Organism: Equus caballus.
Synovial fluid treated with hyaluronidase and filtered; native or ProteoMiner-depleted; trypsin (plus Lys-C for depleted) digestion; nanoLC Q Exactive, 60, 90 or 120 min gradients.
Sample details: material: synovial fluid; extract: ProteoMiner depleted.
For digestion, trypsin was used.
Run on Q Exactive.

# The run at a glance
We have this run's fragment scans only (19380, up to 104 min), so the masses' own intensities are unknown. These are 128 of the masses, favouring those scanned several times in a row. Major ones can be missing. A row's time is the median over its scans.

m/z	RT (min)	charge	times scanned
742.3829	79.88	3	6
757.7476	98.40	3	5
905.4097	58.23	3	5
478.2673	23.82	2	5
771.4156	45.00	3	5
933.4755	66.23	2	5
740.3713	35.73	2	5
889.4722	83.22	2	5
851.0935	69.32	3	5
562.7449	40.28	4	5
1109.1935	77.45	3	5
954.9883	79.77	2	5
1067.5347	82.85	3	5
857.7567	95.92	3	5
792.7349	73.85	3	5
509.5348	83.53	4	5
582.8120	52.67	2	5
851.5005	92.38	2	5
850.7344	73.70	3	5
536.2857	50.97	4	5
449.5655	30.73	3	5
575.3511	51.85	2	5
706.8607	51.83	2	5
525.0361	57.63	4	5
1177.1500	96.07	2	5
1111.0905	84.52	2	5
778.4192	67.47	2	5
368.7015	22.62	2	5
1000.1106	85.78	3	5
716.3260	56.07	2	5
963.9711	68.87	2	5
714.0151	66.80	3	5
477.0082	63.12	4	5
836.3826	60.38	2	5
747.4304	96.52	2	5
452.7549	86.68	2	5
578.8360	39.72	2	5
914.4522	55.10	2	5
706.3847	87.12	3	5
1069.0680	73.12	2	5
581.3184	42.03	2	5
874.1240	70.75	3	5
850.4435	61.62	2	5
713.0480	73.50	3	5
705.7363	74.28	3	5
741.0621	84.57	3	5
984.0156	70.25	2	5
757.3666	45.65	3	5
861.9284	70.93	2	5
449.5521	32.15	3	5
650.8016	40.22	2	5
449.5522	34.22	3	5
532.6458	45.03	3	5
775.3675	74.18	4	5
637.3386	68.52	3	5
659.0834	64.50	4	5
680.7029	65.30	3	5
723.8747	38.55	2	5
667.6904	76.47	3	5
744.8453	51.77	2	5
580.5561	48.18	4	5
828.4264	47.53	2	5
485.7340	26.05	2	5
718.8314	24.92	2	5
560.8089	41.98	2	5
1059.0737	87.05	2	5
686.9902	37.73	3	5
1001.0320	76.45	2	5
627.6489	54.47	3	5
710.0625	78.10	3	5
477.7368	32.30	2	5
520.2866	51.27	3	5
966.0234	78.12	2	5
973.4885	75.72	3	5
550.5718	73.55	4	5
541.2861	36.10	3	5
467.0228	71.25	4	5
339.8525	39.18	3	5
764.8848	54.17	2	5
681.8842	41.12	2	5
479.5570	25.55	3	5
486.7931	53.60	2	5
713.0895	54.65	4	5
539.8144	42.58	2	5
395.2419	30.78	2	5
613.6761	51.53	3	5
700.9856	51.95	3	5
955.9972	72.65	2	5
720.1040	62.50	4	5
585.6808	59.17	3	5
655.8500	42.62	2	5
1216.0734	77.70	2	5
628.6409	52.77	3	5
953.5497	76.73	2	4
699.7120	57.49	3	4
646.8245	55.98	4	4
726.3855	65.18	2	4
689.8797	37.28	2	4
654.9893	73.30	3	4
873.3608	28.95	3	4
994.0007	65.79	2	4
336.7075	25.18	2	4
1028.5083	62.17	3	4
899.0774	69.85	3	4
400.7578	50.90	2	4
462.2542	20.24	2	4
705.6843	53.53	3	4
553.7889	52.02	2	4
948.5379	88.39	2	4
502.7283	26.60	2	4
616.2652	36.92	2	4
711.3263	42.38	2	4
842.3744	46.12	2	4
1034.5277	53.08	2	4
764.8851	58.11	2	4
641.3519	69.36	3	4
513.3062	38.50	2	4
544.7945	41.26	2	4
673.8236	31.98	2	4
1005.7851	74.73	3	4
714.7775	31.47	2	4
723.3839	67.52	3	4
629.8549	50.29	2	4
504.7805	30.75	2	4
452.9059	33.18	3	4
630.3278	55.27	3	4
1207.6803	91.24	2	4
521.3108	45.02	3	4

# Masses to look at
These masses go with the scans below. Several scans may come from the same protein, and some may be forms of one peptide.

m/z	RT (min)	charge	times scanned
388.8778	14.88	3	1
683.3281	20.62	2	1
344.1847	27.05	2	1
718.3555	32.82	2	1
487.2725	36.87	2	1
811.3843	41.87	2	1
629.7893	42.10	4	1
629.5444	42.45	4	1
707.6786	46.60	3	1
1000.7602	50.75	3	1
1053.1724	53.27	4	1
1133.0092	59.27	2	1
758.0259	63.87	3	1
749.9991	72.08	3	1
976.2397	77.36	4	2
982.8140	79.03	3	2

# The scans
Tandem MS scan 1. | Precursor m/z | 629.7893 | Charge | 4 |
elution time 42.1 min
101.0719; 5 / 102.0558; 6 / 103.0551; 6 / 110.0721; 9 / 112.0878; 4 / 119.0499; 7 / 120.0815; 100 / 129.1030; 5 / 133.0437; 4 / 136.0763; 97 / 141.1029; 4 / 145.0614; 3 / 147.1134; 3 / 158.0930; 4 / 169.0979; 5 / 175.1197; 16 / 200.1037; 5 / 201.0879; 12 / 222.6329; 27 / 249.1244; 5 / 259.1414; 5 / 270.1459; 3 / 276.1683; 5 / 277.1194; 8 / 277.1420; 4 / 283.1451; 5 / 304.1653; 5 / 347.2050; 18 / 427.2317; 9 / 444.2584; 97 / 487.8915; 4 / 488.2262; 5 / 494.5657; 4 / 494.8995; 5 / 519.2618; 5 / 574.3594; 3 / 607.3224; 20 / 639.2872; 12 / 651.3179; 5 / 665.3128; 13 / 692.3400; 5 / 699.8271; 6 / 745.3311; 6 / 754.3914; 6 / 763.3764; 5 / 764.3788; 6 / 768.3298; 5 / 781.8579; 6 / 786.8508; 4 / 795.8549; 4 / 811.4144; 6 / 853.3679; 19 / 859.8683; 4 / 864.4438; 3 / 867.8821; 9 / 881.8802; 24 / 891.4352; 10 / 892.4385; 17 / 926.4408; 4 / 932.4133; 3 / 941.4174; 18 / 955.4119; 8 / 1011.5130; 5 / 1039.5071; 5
Assignments:
| m/z | ion |
|---|---|
| 175.12 | y1 |
| 276.17 | y2 |
| 347.21 | y3 |
| 444.26 | y4 |
| 222.63 | y4^2 |
| 607.32 | y5 |
| 304.17 | y5^2 |
| 754.39 | y6 |
| 811.41 | y7 |
| 926.44 | y8 |
| 639.29 | b5 |
| 768.33 | b6 |
| 519.26 | b8^2 |
| 665.31 | b10^2 |
| 745.33 | b11^2 |
| 795.85 | b12^2 |
| 853.37 | b13^2 |
| 881.88 | b14^2 |
| 955.41 | b15^2 |
| 158.09 | y1-NH3 |
| 259.14 | y2-NH3 |
| 427.23 | y4-NH3 |
| 277.14 | b2-NH3 |
| 786.85 | b12-H2O^2 |
| 141.10 | int. PA-CO |
| 169.10 | int. PA |
| 270.15 | int. PAT |
| 102.06 | E immonium |
| 110.07 | H immonium |
| 112.09 | R-NH3 immonium |
| 120.08 | F immonium |
| 133.04 | C(cam) immonium |
| 136.08 | Y immonium |
What it could be:
- HRTEDEIRYEC[Carbamidomethyl]TN[Deamidated]GFYPATR, probability 99%
Protein: Complement factor H (CFH, F7E3H8)

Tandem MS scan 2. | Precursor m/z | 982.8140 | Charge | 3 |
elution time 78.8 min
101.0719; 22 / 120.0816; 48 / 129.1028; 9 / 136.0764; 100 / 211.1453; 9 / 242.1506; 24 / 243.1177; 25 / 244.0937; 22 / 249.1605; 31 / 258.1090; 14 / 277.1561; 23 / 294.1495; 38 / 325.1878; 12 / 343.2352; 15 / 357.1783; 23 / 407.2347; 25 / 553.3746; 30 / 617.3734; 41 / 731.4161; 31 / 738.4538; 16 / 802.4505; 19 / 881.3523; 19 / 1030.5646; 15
Assignments:
| m/z | ion |
|---|---|
| 294.15 | y2 |
| 407.23 | y3 |
| 617.37 | y5 |
| 731.42 | y6 |
| 802.45 | y7 |
| 1030.56 | y9 |
| 277.16 | b2 |
| 881.35 | b8 |
| 129.10 | y1-H2O |
| 343.24 | y3-CH4SO |
| 553.37 | y5-CH4SO |
| 738.45 | y7-CH4SO |
| 249.16 | a2 |
| 211.15 | int. PL |
| 242.15 | int. LQ |
| 244.09 | int. QD |
| 258.11 | int. QE |
| 325.19 | int. NPL |
| 357.18 | int. LQD |
| 101.07 | Q immonium |
| 120.08 | F immonium |
| 136.08 | Y immonium |
What it could be:
- IYEDSDSALQLQDFYQEVANPLLM[Oxidation]K, probability 90%
Protein: Inter-alpha-trypsin inhibitor heavy chain 4 (ITIH4, A0A3Q2H3F6)

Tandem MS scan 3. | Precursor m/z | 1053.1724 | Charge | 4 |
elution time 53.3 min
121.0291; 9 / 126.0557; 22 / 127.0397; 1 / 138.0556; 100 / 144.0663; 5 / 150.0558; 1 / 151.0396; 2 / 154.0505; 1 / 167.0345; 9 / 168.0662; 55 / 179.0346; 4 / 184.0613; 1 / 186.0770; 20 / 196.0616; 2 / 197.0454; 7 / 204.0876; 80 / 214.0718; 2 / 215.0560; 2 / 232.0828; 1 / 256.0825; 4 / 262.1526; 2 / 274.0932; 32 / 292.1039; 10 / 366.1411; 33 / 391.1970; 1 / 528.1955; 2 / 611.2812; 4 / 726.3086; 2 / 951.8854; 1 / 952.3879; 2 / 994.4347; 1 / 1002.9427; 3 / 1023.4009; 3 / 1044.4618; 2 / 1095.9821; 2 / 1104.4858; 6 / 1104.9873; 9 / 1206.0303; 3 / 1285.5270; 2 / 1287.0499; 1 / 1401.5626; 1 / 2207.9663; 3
Assignments:
| m/z | ion |
|---|---|
| 262.15 | y2 |
| 611.28 | y5 |
| 726.31 | y6 |
| 1023.40 | y8 |
| 1285.53 | y10 |
| 391.20 | b3 |
| 138.06 | oxonium HexNAc fragment |
| 144.07 | oxonium HexNAc fragment |
| 168.07 | oxonium HexNAc-2H2O |
| 186.08 | oxonium HexNAc-H2O |
| 204.09 | oxonium HexNAc |
| 274.09 | oxonium NeuAc-H2O |
| 292.10 | oxonium NeuAc |
| 366.14 | oxonium HexHexNAc |
| 528.20 | oxonium Hex2HexNAc |
| 1002.94 | Y0^2 |
| 1104.49 | Y1^2 |
| 1206.03 | Y2^2 |
| 1287.05 | Y3^2 |
| 2207.97 | Y1 |
| 1104.99 | Y1^2 iso1 |
What it could be:
- LN[Glycan:HexNAc4Hex5NeuAc2]YTLDYVC[Carbamidomethyl]HDGYESR, probability 90%
Protein: Complement factor H (CFH, F7E3H8)

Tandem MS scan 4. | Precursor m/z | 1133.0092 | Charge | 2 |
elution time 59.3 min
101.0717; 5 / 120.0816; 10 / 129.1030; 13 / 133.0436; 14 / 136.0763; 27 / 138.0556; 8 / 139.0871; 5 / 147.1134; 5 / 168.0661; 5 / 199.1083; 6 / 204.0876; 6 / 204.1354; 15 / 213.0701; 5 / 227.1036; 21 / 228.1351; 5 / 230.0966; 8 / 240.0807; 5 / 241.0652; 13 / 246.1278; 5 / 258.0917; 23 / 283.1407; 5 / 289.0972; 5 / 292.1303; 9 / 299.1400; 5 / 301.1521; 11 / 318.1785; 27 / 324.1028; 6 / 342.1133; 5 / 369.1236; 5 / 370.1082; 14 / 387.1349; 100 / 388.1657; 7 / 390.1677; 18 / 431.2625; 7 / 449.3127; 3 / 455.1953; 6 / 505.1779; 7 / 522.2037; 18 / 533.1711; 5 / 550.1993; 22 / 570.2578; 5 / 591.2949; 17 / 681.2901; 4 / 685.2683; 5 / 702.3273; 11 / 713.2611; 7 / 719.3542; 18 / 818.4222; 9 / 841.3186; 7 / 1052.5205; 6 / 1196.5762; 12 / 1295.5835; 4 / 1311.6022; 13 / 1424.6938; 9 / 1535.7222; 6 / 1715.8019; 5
Assignments:
| m/z | ion |
|---|---|
| 147.11 | y1 |
| 204.14 | y2 |
| 318.18 | y3 |
| 431.26 | y4 |
| 591.29 | y5 |
| 719.35 | y6 |
| 818.42 | y7 |
| 1052.52 | y9 |
| 1196.58 | y11 |
| 1311.60 | y12 |
| 1424.69 | y13 |
| 1715.80 | y15 |
| 258.09 | b2 |
| 387.13 | b3 |
| 550.20 | b4 |
| 713.26 | b5 |
| 841.32 | b6 |
| 129.10 | y1-H2O |
| 301.15 | y3-NH3 |
| 702.33 | y6-NH3 |
| 1535.72 | y14-NH3 |
| 240.08 | b2-H2O |
| 369.12 | b3-H2O |
| 133.04 | a1 |
| 230.10 | a2 |
| 522.20 | a4 |
| 685.27 | a5 |
| 199.11 | int. PE-CO |
| 227.10 | int. PE |
| 228.14 | int. VQ |
| 289.10 | int. QC[Carbamidomethyl] |
| 292.13 | int. YQ |
| 388.17 | int. VQC[Carbamidomethyl] |
| 390.17 | int. PEY |
| 455.20 | int. YYQ |
| 681.29 | int. PEYYQ |
| 101.07 | Q immonium |
| 120.08 | F immonium |
| 136.08 | Y immonium |
What it could be:
- C[Carbamidomethyl]PEYYQLDGSSFVQC[Carbamidomethyl]INGK, probability 99%
Protein: Complement factor H (CFH, F7E3H8)

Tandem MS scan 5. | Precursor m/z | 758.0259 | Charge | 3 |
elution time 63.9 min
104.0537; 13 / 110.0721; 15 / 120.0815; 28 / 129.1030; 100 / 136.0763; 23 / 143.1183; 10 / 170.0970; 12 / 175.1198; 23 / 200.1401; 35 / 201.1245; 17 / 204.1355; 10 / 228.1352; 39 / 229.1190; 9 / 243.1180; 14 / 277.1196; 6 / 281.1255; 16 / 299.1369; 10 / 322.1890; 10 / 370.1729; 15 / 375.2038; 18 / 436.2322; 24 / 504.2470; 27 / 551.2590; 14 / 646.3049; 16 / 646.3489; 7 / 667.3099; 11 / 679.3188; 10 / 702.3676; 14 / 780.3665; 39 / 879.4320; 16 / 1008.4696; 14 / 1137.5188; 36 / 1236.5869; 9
Assignments:
| m/z | ion |
|---|---|
| 175.12 | y1 |
| 322.19 | y2 |
| 436.23 | y3 |
| 551.26 | y4 |
| 679.32 | y5 |
| 780.37 | y6 |
| 879.43 | y7 |
| 1008.47 | y8 |
| 1137.52 | y9 |
| 1236.59 | y10 |
| 228.14 | b2 |
| 375.20 | b3 |
| 504.25 | b4 |
| 667.31 | b5 |
| 129.10 | a1 |
| 200.14 | a2 |
| 201.12 | int. VT |
| 229.12 | int. VE |
| 277.12 | int. FE |
| 281.13 | int. PSN-H2O |
| 299.14 | int. PSN |
| 370.17 | int. PSNA |
| 120.08 | F immonium |
| 136.08 | Y immonium |
What it could be:
- [Carbamidomethyl]-VAFEYPSNAVEEVTQDNFR, probability 70%
Protein: Inter-alpha-trypsin inhibitor heavy chain 4 (ITIH4, A0A3Q2H3F6), if the peptide is right

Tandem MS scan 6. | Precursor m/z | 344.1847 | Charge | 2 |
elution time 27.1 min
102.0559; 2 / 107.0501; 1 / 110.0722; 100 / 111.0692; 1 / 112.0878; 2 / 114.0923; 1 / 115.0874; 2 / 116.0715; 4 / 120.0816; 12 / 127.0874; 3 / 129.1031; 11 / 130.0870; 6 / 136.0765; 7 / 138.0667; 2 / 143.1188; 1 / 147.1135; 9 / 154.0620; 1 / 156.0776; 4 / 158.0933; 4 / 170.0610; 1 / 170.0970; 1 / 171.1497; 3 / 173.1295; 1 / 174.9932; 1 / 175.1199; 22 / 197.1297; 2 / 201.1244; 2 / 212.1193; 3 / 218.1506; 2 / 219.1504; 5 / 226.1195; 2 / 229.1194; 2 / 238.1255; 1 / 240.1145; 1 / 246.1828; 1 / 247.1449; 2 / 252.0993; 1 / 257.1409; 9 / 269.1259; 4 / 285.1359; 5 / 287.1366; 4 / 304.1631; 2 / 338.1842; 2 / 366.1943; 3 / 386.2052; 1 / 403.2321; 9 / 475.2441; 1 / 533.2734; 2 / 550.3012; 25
Assignments:
| m/z | ion |
|---|---|
| 147.11 | y1 |
| 403.23 | y5 |
| 550.30 | y6 |
| 285.14 | b2 |
| 129.10 | y1-H2O |
| 130.09 | y1-NH3 |
| 386.21 | y5-NH3 |
| 533.27 | y6-NH3 |
| 257.14 | a2 |
| 110.07 | H immonium |
| 120.08 | F immonium |
What it could be:
- HFAGAGK, probability 75%
Protein: Filamin C (FLNC, A0A3Q2HZB0), if the peptide is right

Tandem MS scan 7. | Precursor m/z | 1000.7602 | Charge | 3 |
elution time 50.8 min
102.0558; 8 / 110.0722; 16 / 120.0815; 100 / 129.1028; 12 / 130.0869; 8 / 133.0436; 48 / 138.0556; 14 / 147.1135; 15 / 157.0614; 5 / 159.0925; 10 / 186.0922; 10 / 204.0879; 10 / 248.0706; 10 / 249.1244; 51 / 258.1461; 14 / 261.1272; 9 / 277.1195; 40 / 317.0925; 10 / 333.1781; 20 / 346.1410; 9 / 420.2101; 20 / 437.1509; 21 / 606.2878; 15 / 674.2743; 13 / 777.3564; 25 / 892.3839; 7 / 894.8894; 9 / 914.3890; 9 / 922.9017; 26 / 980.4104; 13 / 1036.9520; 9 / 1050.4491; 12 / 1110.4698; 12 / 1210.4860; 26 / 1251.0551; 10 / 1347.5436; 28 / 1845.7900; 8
Assignments:
| m/z | ion |
|---|---|
| 147.11 | y1 |
| 333.18 | y3 |
| 420.21 | y4 |
| 606.29 | y5 |
| 777.36 | y7 |
| 892.38 | y8 |
| 1050.45 | y10 |
| 1210.49 | y11 |
| 1347.54 | y12 |
| 674.27 | y12^2 |
| 922.90 | y17^2 |
| 980.41 | y18^2 |
| 1036.95 | y19^2 |
| 1110.47 | y20^2 |
| 277.12 | b2 |
| 437.15 | b3 |
| 129.10 | y1-H2O |
| 130.09 | y1-NH3 |
| 258.15 | y2-H2O |
| 914.39 | y17-NH3^2 |
| 249.12 | a2 |
| 248.07 | int. C[Carbamidomethyl]S |
| 261.13 | int. LM[Oxidation] |
| 102.06 | E immonium |
| 110.07 | H immonium |
| 120.08 | F immonium |
| 133.04 | C(cam) immonium |
| 159.09 | W immonium |
What it could be:
- FEC[Carbamidomethyl]SSGLM[Oxidation]LDGPTEIHC[Carbamidomethyl]SADGNWSGEK, probability 99%
Protein: Complement factor H (CFH, F7E3H8)

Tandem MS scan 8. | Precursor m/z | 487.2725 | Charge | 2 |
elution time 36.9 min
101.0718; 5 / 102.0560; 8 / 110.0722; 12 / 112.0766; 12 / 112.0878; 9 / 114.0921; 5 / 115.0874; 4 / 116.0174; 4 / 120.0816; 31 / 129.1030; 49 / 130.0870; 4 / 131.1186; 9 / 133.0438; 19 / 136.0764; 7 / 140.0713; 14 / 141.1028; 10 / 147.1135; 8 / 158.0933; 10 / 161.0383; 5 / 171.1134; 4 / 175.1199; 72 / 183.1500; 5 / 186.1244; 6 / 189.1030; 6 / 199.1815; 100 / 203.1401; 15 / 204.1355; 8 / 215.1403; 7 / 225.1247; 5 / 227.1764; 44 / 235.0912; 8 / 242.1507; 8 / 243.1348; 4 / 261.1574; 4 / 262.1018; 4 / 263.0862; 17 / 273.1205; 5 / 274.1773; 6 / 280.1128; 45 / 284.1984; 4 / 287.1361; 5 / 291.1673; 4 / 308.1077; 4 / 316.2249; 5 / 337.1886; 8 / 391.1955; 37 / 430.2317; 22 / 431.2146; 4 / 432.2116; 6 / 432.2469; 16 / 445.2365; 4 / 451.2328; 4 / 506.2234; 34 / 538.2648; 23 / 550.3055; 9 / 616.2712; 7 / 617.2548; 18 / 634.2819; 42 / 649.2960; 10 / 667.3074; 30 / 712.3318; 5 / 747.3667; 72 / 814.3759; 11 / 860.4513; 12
Assignments:
| m/z | ion |
|---|---|
| 175.12 | y1 |
| 391.20 | y3 |
| 506.22 | y4 |
| 634.28 | y5 |
| 747.37 | y6 |
| 860.45 | y7 |
| 227.18 | b2 |
| 158.09 | y1-NH3 |
| 273.12 | y2-NH3 |
| 616.27 | y5-H2O |
| 617.25 | y5-NH3 |
| 199.18 | a2 |
| 242.15 | int. LQ |
| 101.07 | Q immonium |
| 112.09 | R-NH3 immonium |
What it could be:
- LLLQDTDR, probability 99%
Protein: Inter-alpha-trypsin inhibitor heavy chain 4 (ITIH4, A0A3Q2H3F6)
Likely co-fragmented peptide: C[Carbamidomethyl]FESFER (2+, m/z 487.71): b2 308.11, y3 451.23, y4 538.26, y5 667.31, y6 814.38

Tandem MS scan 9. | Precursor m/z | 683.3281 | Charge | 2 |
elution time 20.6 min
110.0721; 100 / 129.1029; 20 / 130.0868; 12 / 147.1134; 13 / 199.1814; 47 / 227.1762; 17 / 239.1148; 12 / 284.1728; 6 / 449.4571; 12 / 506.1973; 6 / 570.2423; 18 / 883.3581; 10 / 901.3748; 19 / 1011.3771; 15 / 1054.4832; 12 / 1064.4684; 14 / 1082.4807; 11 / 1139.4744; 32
Assignments:
| m/z | ion |
|---|---|
| 147.11 | y1 |
| 284.17 | y2 |
| 901.37 | y7 |
| 1139.47 | y9 |
| 570.24 | y9^2 |
| 227.18 | b2 |
| 1082.48 | b9 |
| 129.10 | y1-H2O |
| 130.09 | y1-NH3 |
| 883.36 | y7-H2O |
| 1064.47 | b9-H2O |
| 199.18 | a2 |
| 1054.48 | a9 |
| 239.11 | int. TH |
| 110.07 | H immonium |
What it could be:
- LITHEESYSHK with a sodium ion in place of a proton (+21.982 Da); the site is not settled, probability 40%
Protein: Complement factor H (CFH, F7E3H8), if the peptide is right

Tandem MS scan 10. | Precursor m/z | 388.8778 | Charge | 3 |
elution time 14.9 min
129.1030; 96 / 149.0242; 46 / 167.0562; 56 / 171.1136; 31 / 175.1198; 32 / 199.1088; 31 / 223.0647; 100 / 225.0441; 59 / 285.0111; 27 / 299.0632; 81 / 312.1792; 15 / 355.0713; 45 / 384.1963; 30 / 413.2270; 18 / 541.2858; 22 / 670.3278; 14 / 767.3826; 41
Assignments:
| m/z | ion |
|---|---|
| 175.12 | y1 |
| 312.18 | y2 |
| 413.23 | y3 |
| 541.29 | y4 |
| 670.33 | y5 |
| 767.38 | y6 |
| 384.20 | y6^2 |
What it could be:
- KAPTPEQTHR, probability 99%
Protein: Serpin family F member 2 (SERPINF2, A0A9L0TER8)

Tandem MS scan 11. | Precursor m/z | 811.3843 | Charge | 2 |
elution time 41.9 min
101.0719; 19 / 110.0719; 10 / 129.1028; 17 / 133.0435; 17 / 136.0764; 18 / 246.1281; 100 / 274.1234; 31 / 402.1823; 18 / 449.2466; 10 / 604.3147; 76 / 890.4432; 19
Assignments:
| m/z | ion |
|---|---|
| 604.31 | y5 |
| 890.44 | y8 |
| 274.12 | b2 |
| 402.18 | b3 |
| 129.10 | y1-H2O |
| 133.04 | a1 |
| 246.13 | a2 |
| 101.07 | Q immonium |
What it could be:
- C[Carbamidomethyl]LQSGWSAQPSC[Carbamidomethyl]IK, probability 85%
Protein: Complement factor H (CFH, F7E3H8)

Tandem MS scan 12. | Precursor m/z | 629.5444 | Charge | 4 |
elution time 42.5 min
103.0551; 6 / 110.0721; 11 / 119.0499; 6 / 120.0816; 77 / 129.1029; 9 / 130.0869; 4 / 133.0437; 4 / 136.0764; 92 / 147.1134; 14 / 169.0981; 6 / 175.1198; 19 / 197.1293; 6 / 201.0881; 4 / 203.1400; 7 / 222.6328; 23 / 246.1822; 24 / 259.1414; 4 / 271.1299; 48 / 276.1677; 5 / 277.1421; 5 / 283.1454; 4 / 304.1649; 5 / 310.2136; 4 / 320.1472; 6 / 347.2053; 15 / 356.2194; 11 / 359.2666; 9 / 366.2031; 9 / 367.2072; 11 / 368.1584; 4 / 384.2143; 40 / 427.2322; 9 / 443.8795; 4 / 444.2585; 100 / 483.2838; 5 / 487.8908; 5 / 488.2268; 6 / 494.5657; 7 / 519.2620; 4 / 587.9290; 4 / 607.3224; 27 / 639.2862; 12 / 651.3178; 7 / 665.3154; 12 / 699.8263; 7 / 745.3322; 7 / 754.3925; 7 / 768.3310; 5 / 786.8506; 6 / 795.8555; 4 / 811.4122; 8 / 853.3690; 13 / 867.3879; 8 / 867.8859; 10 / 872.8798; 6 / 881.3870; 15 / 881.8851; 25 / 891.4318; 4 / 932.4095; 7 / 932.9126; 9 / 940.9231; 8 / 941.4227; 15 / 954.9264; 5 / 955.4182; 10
Compared with scan 1, the neutral mass is about 0.98 Da lighter. The peaks in common include scan 1's y2, y3, y4, y4^2, y5, y5^2, y6 and y7. Moved by the same mass, divided by the ion's charge: that scan's b14^2 to 881.39, b15^2 to 954.93.
Assignments:
| m/z | ion |
|---|---|
| 175.12 | y1 |
| 276.17 | y2 |
| 347.21 | y3 |
| 444.26 | y4 |
| 222.63 | y4^2 |
| 607.32 | y5 |
| 304.16 | y5^2 |
| 754.39 | y6 |
| 811.41 | y7 |
| 639.29 | b5 |
| 320.15 | b5^2 |
| 768.33 | b6 |
| 519.26 | b8^2 |
| 665.32 | b10^2 |
| 443.88 | b10^3 |
| 745.33 | b11^2 |
| 795.86 | b12^2 |
| 881.39 | b14^2 |
| 587.93 | b14^3 |
| 954.93 | b15^2 |
| 259.14 | y2-NH3 |
| 427.23 | y4-NH3 |
| 277.14 | b2-NH3 |
| 786.85 | b12-H2O^2 |
| 872.88 | b14-NH3^2 |
| 169.10 | int. PA |
| 110.07 | H immonium |
| 120.08 | F immonium |
| 133.04 | C(cam) immonium |
| 136.08 | Y immonium |
| 881.89 | b14^2 iso1 |
What it could be:
- HRTEDEIRYEC[Carbamidomethyl]TNGFYPATR, probability 99%
Protein: Complement factor H (CFH, F7E3H8)

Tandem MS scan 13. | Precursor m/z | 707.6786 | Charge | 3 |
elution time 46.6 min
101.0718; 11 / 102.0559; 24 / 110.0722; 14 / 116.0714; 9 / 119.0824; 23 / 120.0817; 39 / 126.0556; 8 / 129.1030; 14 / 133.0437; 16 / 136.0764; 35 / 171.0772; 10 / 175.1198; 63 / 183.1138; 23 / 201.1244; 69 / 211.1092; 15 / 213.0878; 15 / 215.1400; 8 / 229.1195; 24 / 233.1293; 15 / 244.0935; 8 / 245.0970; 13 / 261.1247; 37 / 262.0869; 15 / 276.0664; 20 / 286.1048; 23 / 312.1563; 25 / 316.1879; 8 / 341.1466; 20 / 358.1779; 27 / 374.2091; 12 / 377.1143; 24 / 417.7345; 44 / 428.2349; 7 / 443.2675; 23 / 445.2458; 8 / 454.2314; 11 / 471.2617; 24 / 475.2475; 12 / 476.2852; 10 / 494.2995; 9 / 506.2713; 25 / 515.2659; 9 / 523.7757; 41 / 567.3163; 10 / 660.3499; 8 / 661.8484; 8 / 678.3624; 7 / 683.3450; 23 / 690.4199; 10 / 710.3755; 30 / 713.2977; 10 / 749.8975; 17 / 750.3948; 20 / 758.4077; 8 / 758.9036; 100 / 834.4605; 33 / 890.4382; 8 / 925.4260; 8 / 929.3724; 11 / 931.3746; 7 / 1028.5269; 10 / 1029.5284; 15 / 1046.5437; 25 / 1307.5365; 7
Assignments:
| m/z | ion |
|---|---|
| 175.12 | y1 |
| 834.46 | y7 |
| 417.73 | y7^2 |
| 475.25 | y8^2 |
| 1046.54 | y9 |
| 523.78 | y9^2 |
| 661.85 | y11^2 |
| 710.38 | y12^2 |
| 758.90 | y13^2 |
| 229.12 | b2 |
| 1028.53 | y9-H2O |
| 515.27 | y9-NH3^2 |
| 749.90 | y13-H2O^2 |
| 750.39 | y13-NH3^2 |
| 211.11 | b2-H2O |
| 312.16 | b3-H2O |
| 102.06 | a1 |
| 201.12 | a2 |
| 213.09 | int. DP |
| 233.13 | int. PY-CO |
| 261.12 | int. PY |
| 262.09 | int. TC[Carbamidomethyl] |
| 276.07 | int. C[Carbamidomethyl]D |
| 358.18 | int. PPY |
| 374.21 | int. PYI |
| 377.11 | int. TC[Carbamidomethyl]D |
| 471.26 | int. PPYI |
| 683.35 | int. PPYIPN[Deamidated] |
| 133.04 | C(cam) immonium |
| 136.08 | Y immonium |
What it could be:
- EVTC[Carbamidomethyl]DPPYIPN[Deamidated]GVYSPRR, probability 99%
Protein: Complement factor H (CFH, F7E3H8)

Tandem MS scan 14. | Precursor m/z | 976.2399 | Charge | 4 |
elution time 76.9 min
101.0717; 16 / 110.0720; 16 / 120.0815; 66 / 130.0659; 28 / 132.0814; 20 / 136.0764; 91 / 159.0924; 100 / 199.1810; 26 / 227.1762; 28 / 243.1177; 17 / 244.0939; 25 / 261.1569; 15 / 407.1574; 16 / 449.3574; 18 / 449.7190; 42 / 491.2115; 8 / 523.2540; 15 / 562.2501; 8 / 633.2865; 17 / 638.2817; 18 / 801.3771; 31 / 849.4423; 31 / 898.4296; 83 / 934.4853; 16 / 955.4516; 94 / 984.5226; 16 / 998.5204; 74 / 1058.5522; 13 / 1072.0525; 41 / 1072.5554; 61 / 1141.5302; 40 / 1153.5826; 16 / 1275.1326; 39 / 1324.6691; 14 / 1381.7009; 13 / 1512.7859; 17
Assignments:
| m/z | ion |
|---|---|
| 261.16 | y2 |
| 491.21 | y4 |
| 562.25 | y5 |
| 633.29 | y6 |
| 801.38 | y8 |
| 898.43 | y9 |
| 449.72 | y9^2 |
| 955.45 | y10 |
| 1141.53 | y11 |
| 227.18 | b2 |
| 1512.79 | b13 |
| 849.44 | b16^2 |
| 934.49 | b18^2 |
| 998.52 | b19^2 |
| 1072.05 | b20^2 |
| 1153.58 | b21^2 |
| 1275.13 | b23^2 |
| 1324.67 | b24^2 |
| 199.18 | a2 |
| 244.09 | int. QD |
| 407.16 | int. YQD |
| 523.25 | int. PPAAAD |
| 101.07 | Q immonium |
| 110.07 | H immonium |
| 120.08 | F immonium |
| 136.08 | Y immonium |
| 159.09 | W immonium |
| 1072.56 | b20^2 iso1 |
What it could be:
- LLLQDTDRFSSHVGGALGQFYQDVLWGPPAAADDNK, probability 90%
Protein: Inter-alpha-trypsin inhibitor heavy chain 4 (ITIH4, A0A3Q2H3F6)

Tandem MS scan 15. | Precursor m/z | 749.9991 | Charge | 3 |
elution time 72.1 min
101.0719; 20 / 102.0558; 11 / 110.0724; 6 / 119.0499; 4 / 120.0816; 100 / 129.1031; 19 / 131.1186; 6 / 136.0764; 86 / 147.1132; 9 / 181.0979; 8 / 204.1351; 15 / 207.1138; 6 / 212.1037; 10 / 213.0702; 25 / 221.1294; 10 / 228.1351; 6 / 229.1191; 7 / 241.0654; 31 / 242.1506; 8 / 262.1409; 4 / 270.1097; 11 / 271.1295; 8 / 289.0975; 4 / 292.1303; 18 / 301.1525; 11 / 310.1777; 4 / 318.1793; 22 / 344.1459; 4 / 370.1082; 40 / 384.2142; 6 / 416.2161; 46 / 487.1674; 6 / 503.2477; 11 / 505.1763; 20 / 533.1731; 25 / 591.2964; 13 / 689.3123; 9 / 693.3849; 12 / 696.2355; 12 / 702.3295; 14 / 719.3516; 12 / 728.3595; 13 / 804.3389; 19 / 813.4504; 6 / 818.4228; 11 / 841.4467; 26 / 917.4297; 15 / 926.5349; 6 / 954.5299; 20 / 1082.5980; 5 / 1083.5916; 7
Compared with scan 4, the neutral mass is about 17.03 Da lighter. Shared peaks include scan 4's y1, y2, y3, y5, y6 and y7. Moved by the same mass: that scan's b2 to 241.07, b3 to 370.11, b4 to 533.17, b5 to 696.24.
Assignments:
| m/z | ion |
|---|---|
| 147.11 | y1 |
| 204.14 | y2 |
| 318.18 | y3 |
| 591.30 | y5 |
| 719.35 | y6 |
| 818.42 | y7 |
| 241.07 | b2 |
| 370.11 | b3 |
| 533.17 | b4 |
| 696.24 | b5 |
| 129.10 | y1-H2O |
| 301.15 | y3-NH3 |
| 702.33 | y6-NH3 |
| 213.07 | a2 |
| 505.18 | a4 |
| 228.14 | int. VQ |
| 229.12 | int. LD |
| 242.15 | int. QL |
| 289.10 | int. QC[Carbamidomethyl] |
| 292.13 | int. YQ |
| 101.07 | Q immonium |
| 102.06 | E immonium |
| 120.08 | F immonium |
| 136.08 | Y immonium |
What it could be:
- C[Pyro-carbamidomethyl]PEYYQLDGSSFVQC[Carbamidomethyl]INGK, probability 75%
Protein: Complement factor H (CFH, F7E3H8), if the peptide is right

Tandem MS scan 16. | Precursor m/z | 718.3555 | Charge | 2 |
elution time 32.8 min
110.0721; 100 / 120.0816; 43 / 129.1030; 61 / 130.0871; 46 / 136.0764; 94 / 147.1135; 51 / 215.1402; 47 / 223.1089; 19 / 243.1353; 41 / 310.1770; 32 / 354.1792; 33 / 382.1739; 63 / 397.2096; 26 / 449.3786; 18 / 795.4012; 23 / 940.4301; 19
Assignments:
| m/z | ion |
|---|---|
| 147.11 | y1 |
| 310.18 | y2 |
| 397.21 | y3 |
| 795.40 | y7 |
| 243.14 | b2 |
| 940.43 | b8 |
| 129.10 | y1-H2O |
| 130.09 | y1-NH3 |
| 215.14 | a2 |
| 110.07 | H immonium |
| 120.08 | F immonium |
| 136.08 | Y immonium |
What it could be:
- IEFNHNANVSYK, probability 99%
Protein: Complement factor H (CFH, F7E3H8)

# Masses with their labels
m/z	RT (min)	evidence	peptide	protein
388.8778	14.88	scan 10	KAPTPEQTHR	SERPINF2
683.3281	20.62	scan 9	LITHEESYSHK, carrying a sodium ion in place of a proton (+21.982 Da) at an undetermined site (only a guess)	CFH, if the peptide is right
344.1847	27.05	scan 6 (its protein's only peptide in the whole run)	HFAGAGK (uncertain)	FLNC, if the peptide is right (rests on one peptide)
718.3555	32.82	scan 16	IEFNHNANVSYK	CFH
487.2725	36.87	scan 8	LLLQDTDR	ITIH4
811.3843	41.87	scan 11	C[Carbamidomethyl]LQSGWSAQPSC[Carbamidomethyl]IK	CFH
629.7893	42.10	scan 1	HRTEDEIRYEC[Carbamidomethyl]TN[Deamidated]GFYPATR	CFH
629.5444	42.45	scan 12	HRTEDEIRYEC[Carbamidomethyl]TNGFYPATR	CFH
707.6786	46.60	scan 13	EVTC[Carbamidomethyl]DPPYIPN[Deamidated]GVYSPRR	CFH
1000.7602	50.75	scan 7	FEC[Carbamidomethyl]SSGLM[Oxidation]LDGPTEIHC[Carbamidomethyl]SADGNWSGEK	CFH
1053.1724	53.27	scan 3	LN[Glycan:HexNAc4Hex5NeuAc2]YTLDYVC[Carbamidomethyl]HDGYESR	CFH
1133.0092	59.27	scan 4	C[Carbamidomethyl]PEYYQLDGSSFVQC[Carbamidomethyl]INGK	CFH
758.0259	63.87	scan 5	[Carbamidomethyl]-VAFEYPSNAVEEVTQDNFR (uncertain)	ITIH4, if the peptide is right
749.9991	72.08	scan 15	C[Pyro-carbamidomethyl]PEYYQLDGSSFVQC[Carbamidomethyl]INGK (uncertain)	CFH, if the peptide is right
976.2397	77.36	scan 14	LLLQDTDRFSSHVGGALGQFYQDVLWGPPAAADDNK	ITIH4
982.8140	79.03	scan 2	IYEDSDSALQLQDFYQEVANPLLM[Oxidation]K	ITIH4

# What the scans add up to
- Scans 1, 3, 4, 7, 11, 12, 13 and 16: 7 peptides of Complement factor H (CFH, F7E3H8). These scans cover residues 184-210, 272-289, 292-311, 502-515, 536-551, 777-788 and 1032-1050 of its 1192 residues. Scans 9 and 15 may belong here too.
- Scans 2, 8 and 14: 3 peptides of Inter-alpha-trypsin inhibitor heavy chain 4 (ITIH4, A0A3Q2H3F6). These scans cover residues 516-540 and 913-948 of its 984 residues. Scan 5 may belong here too.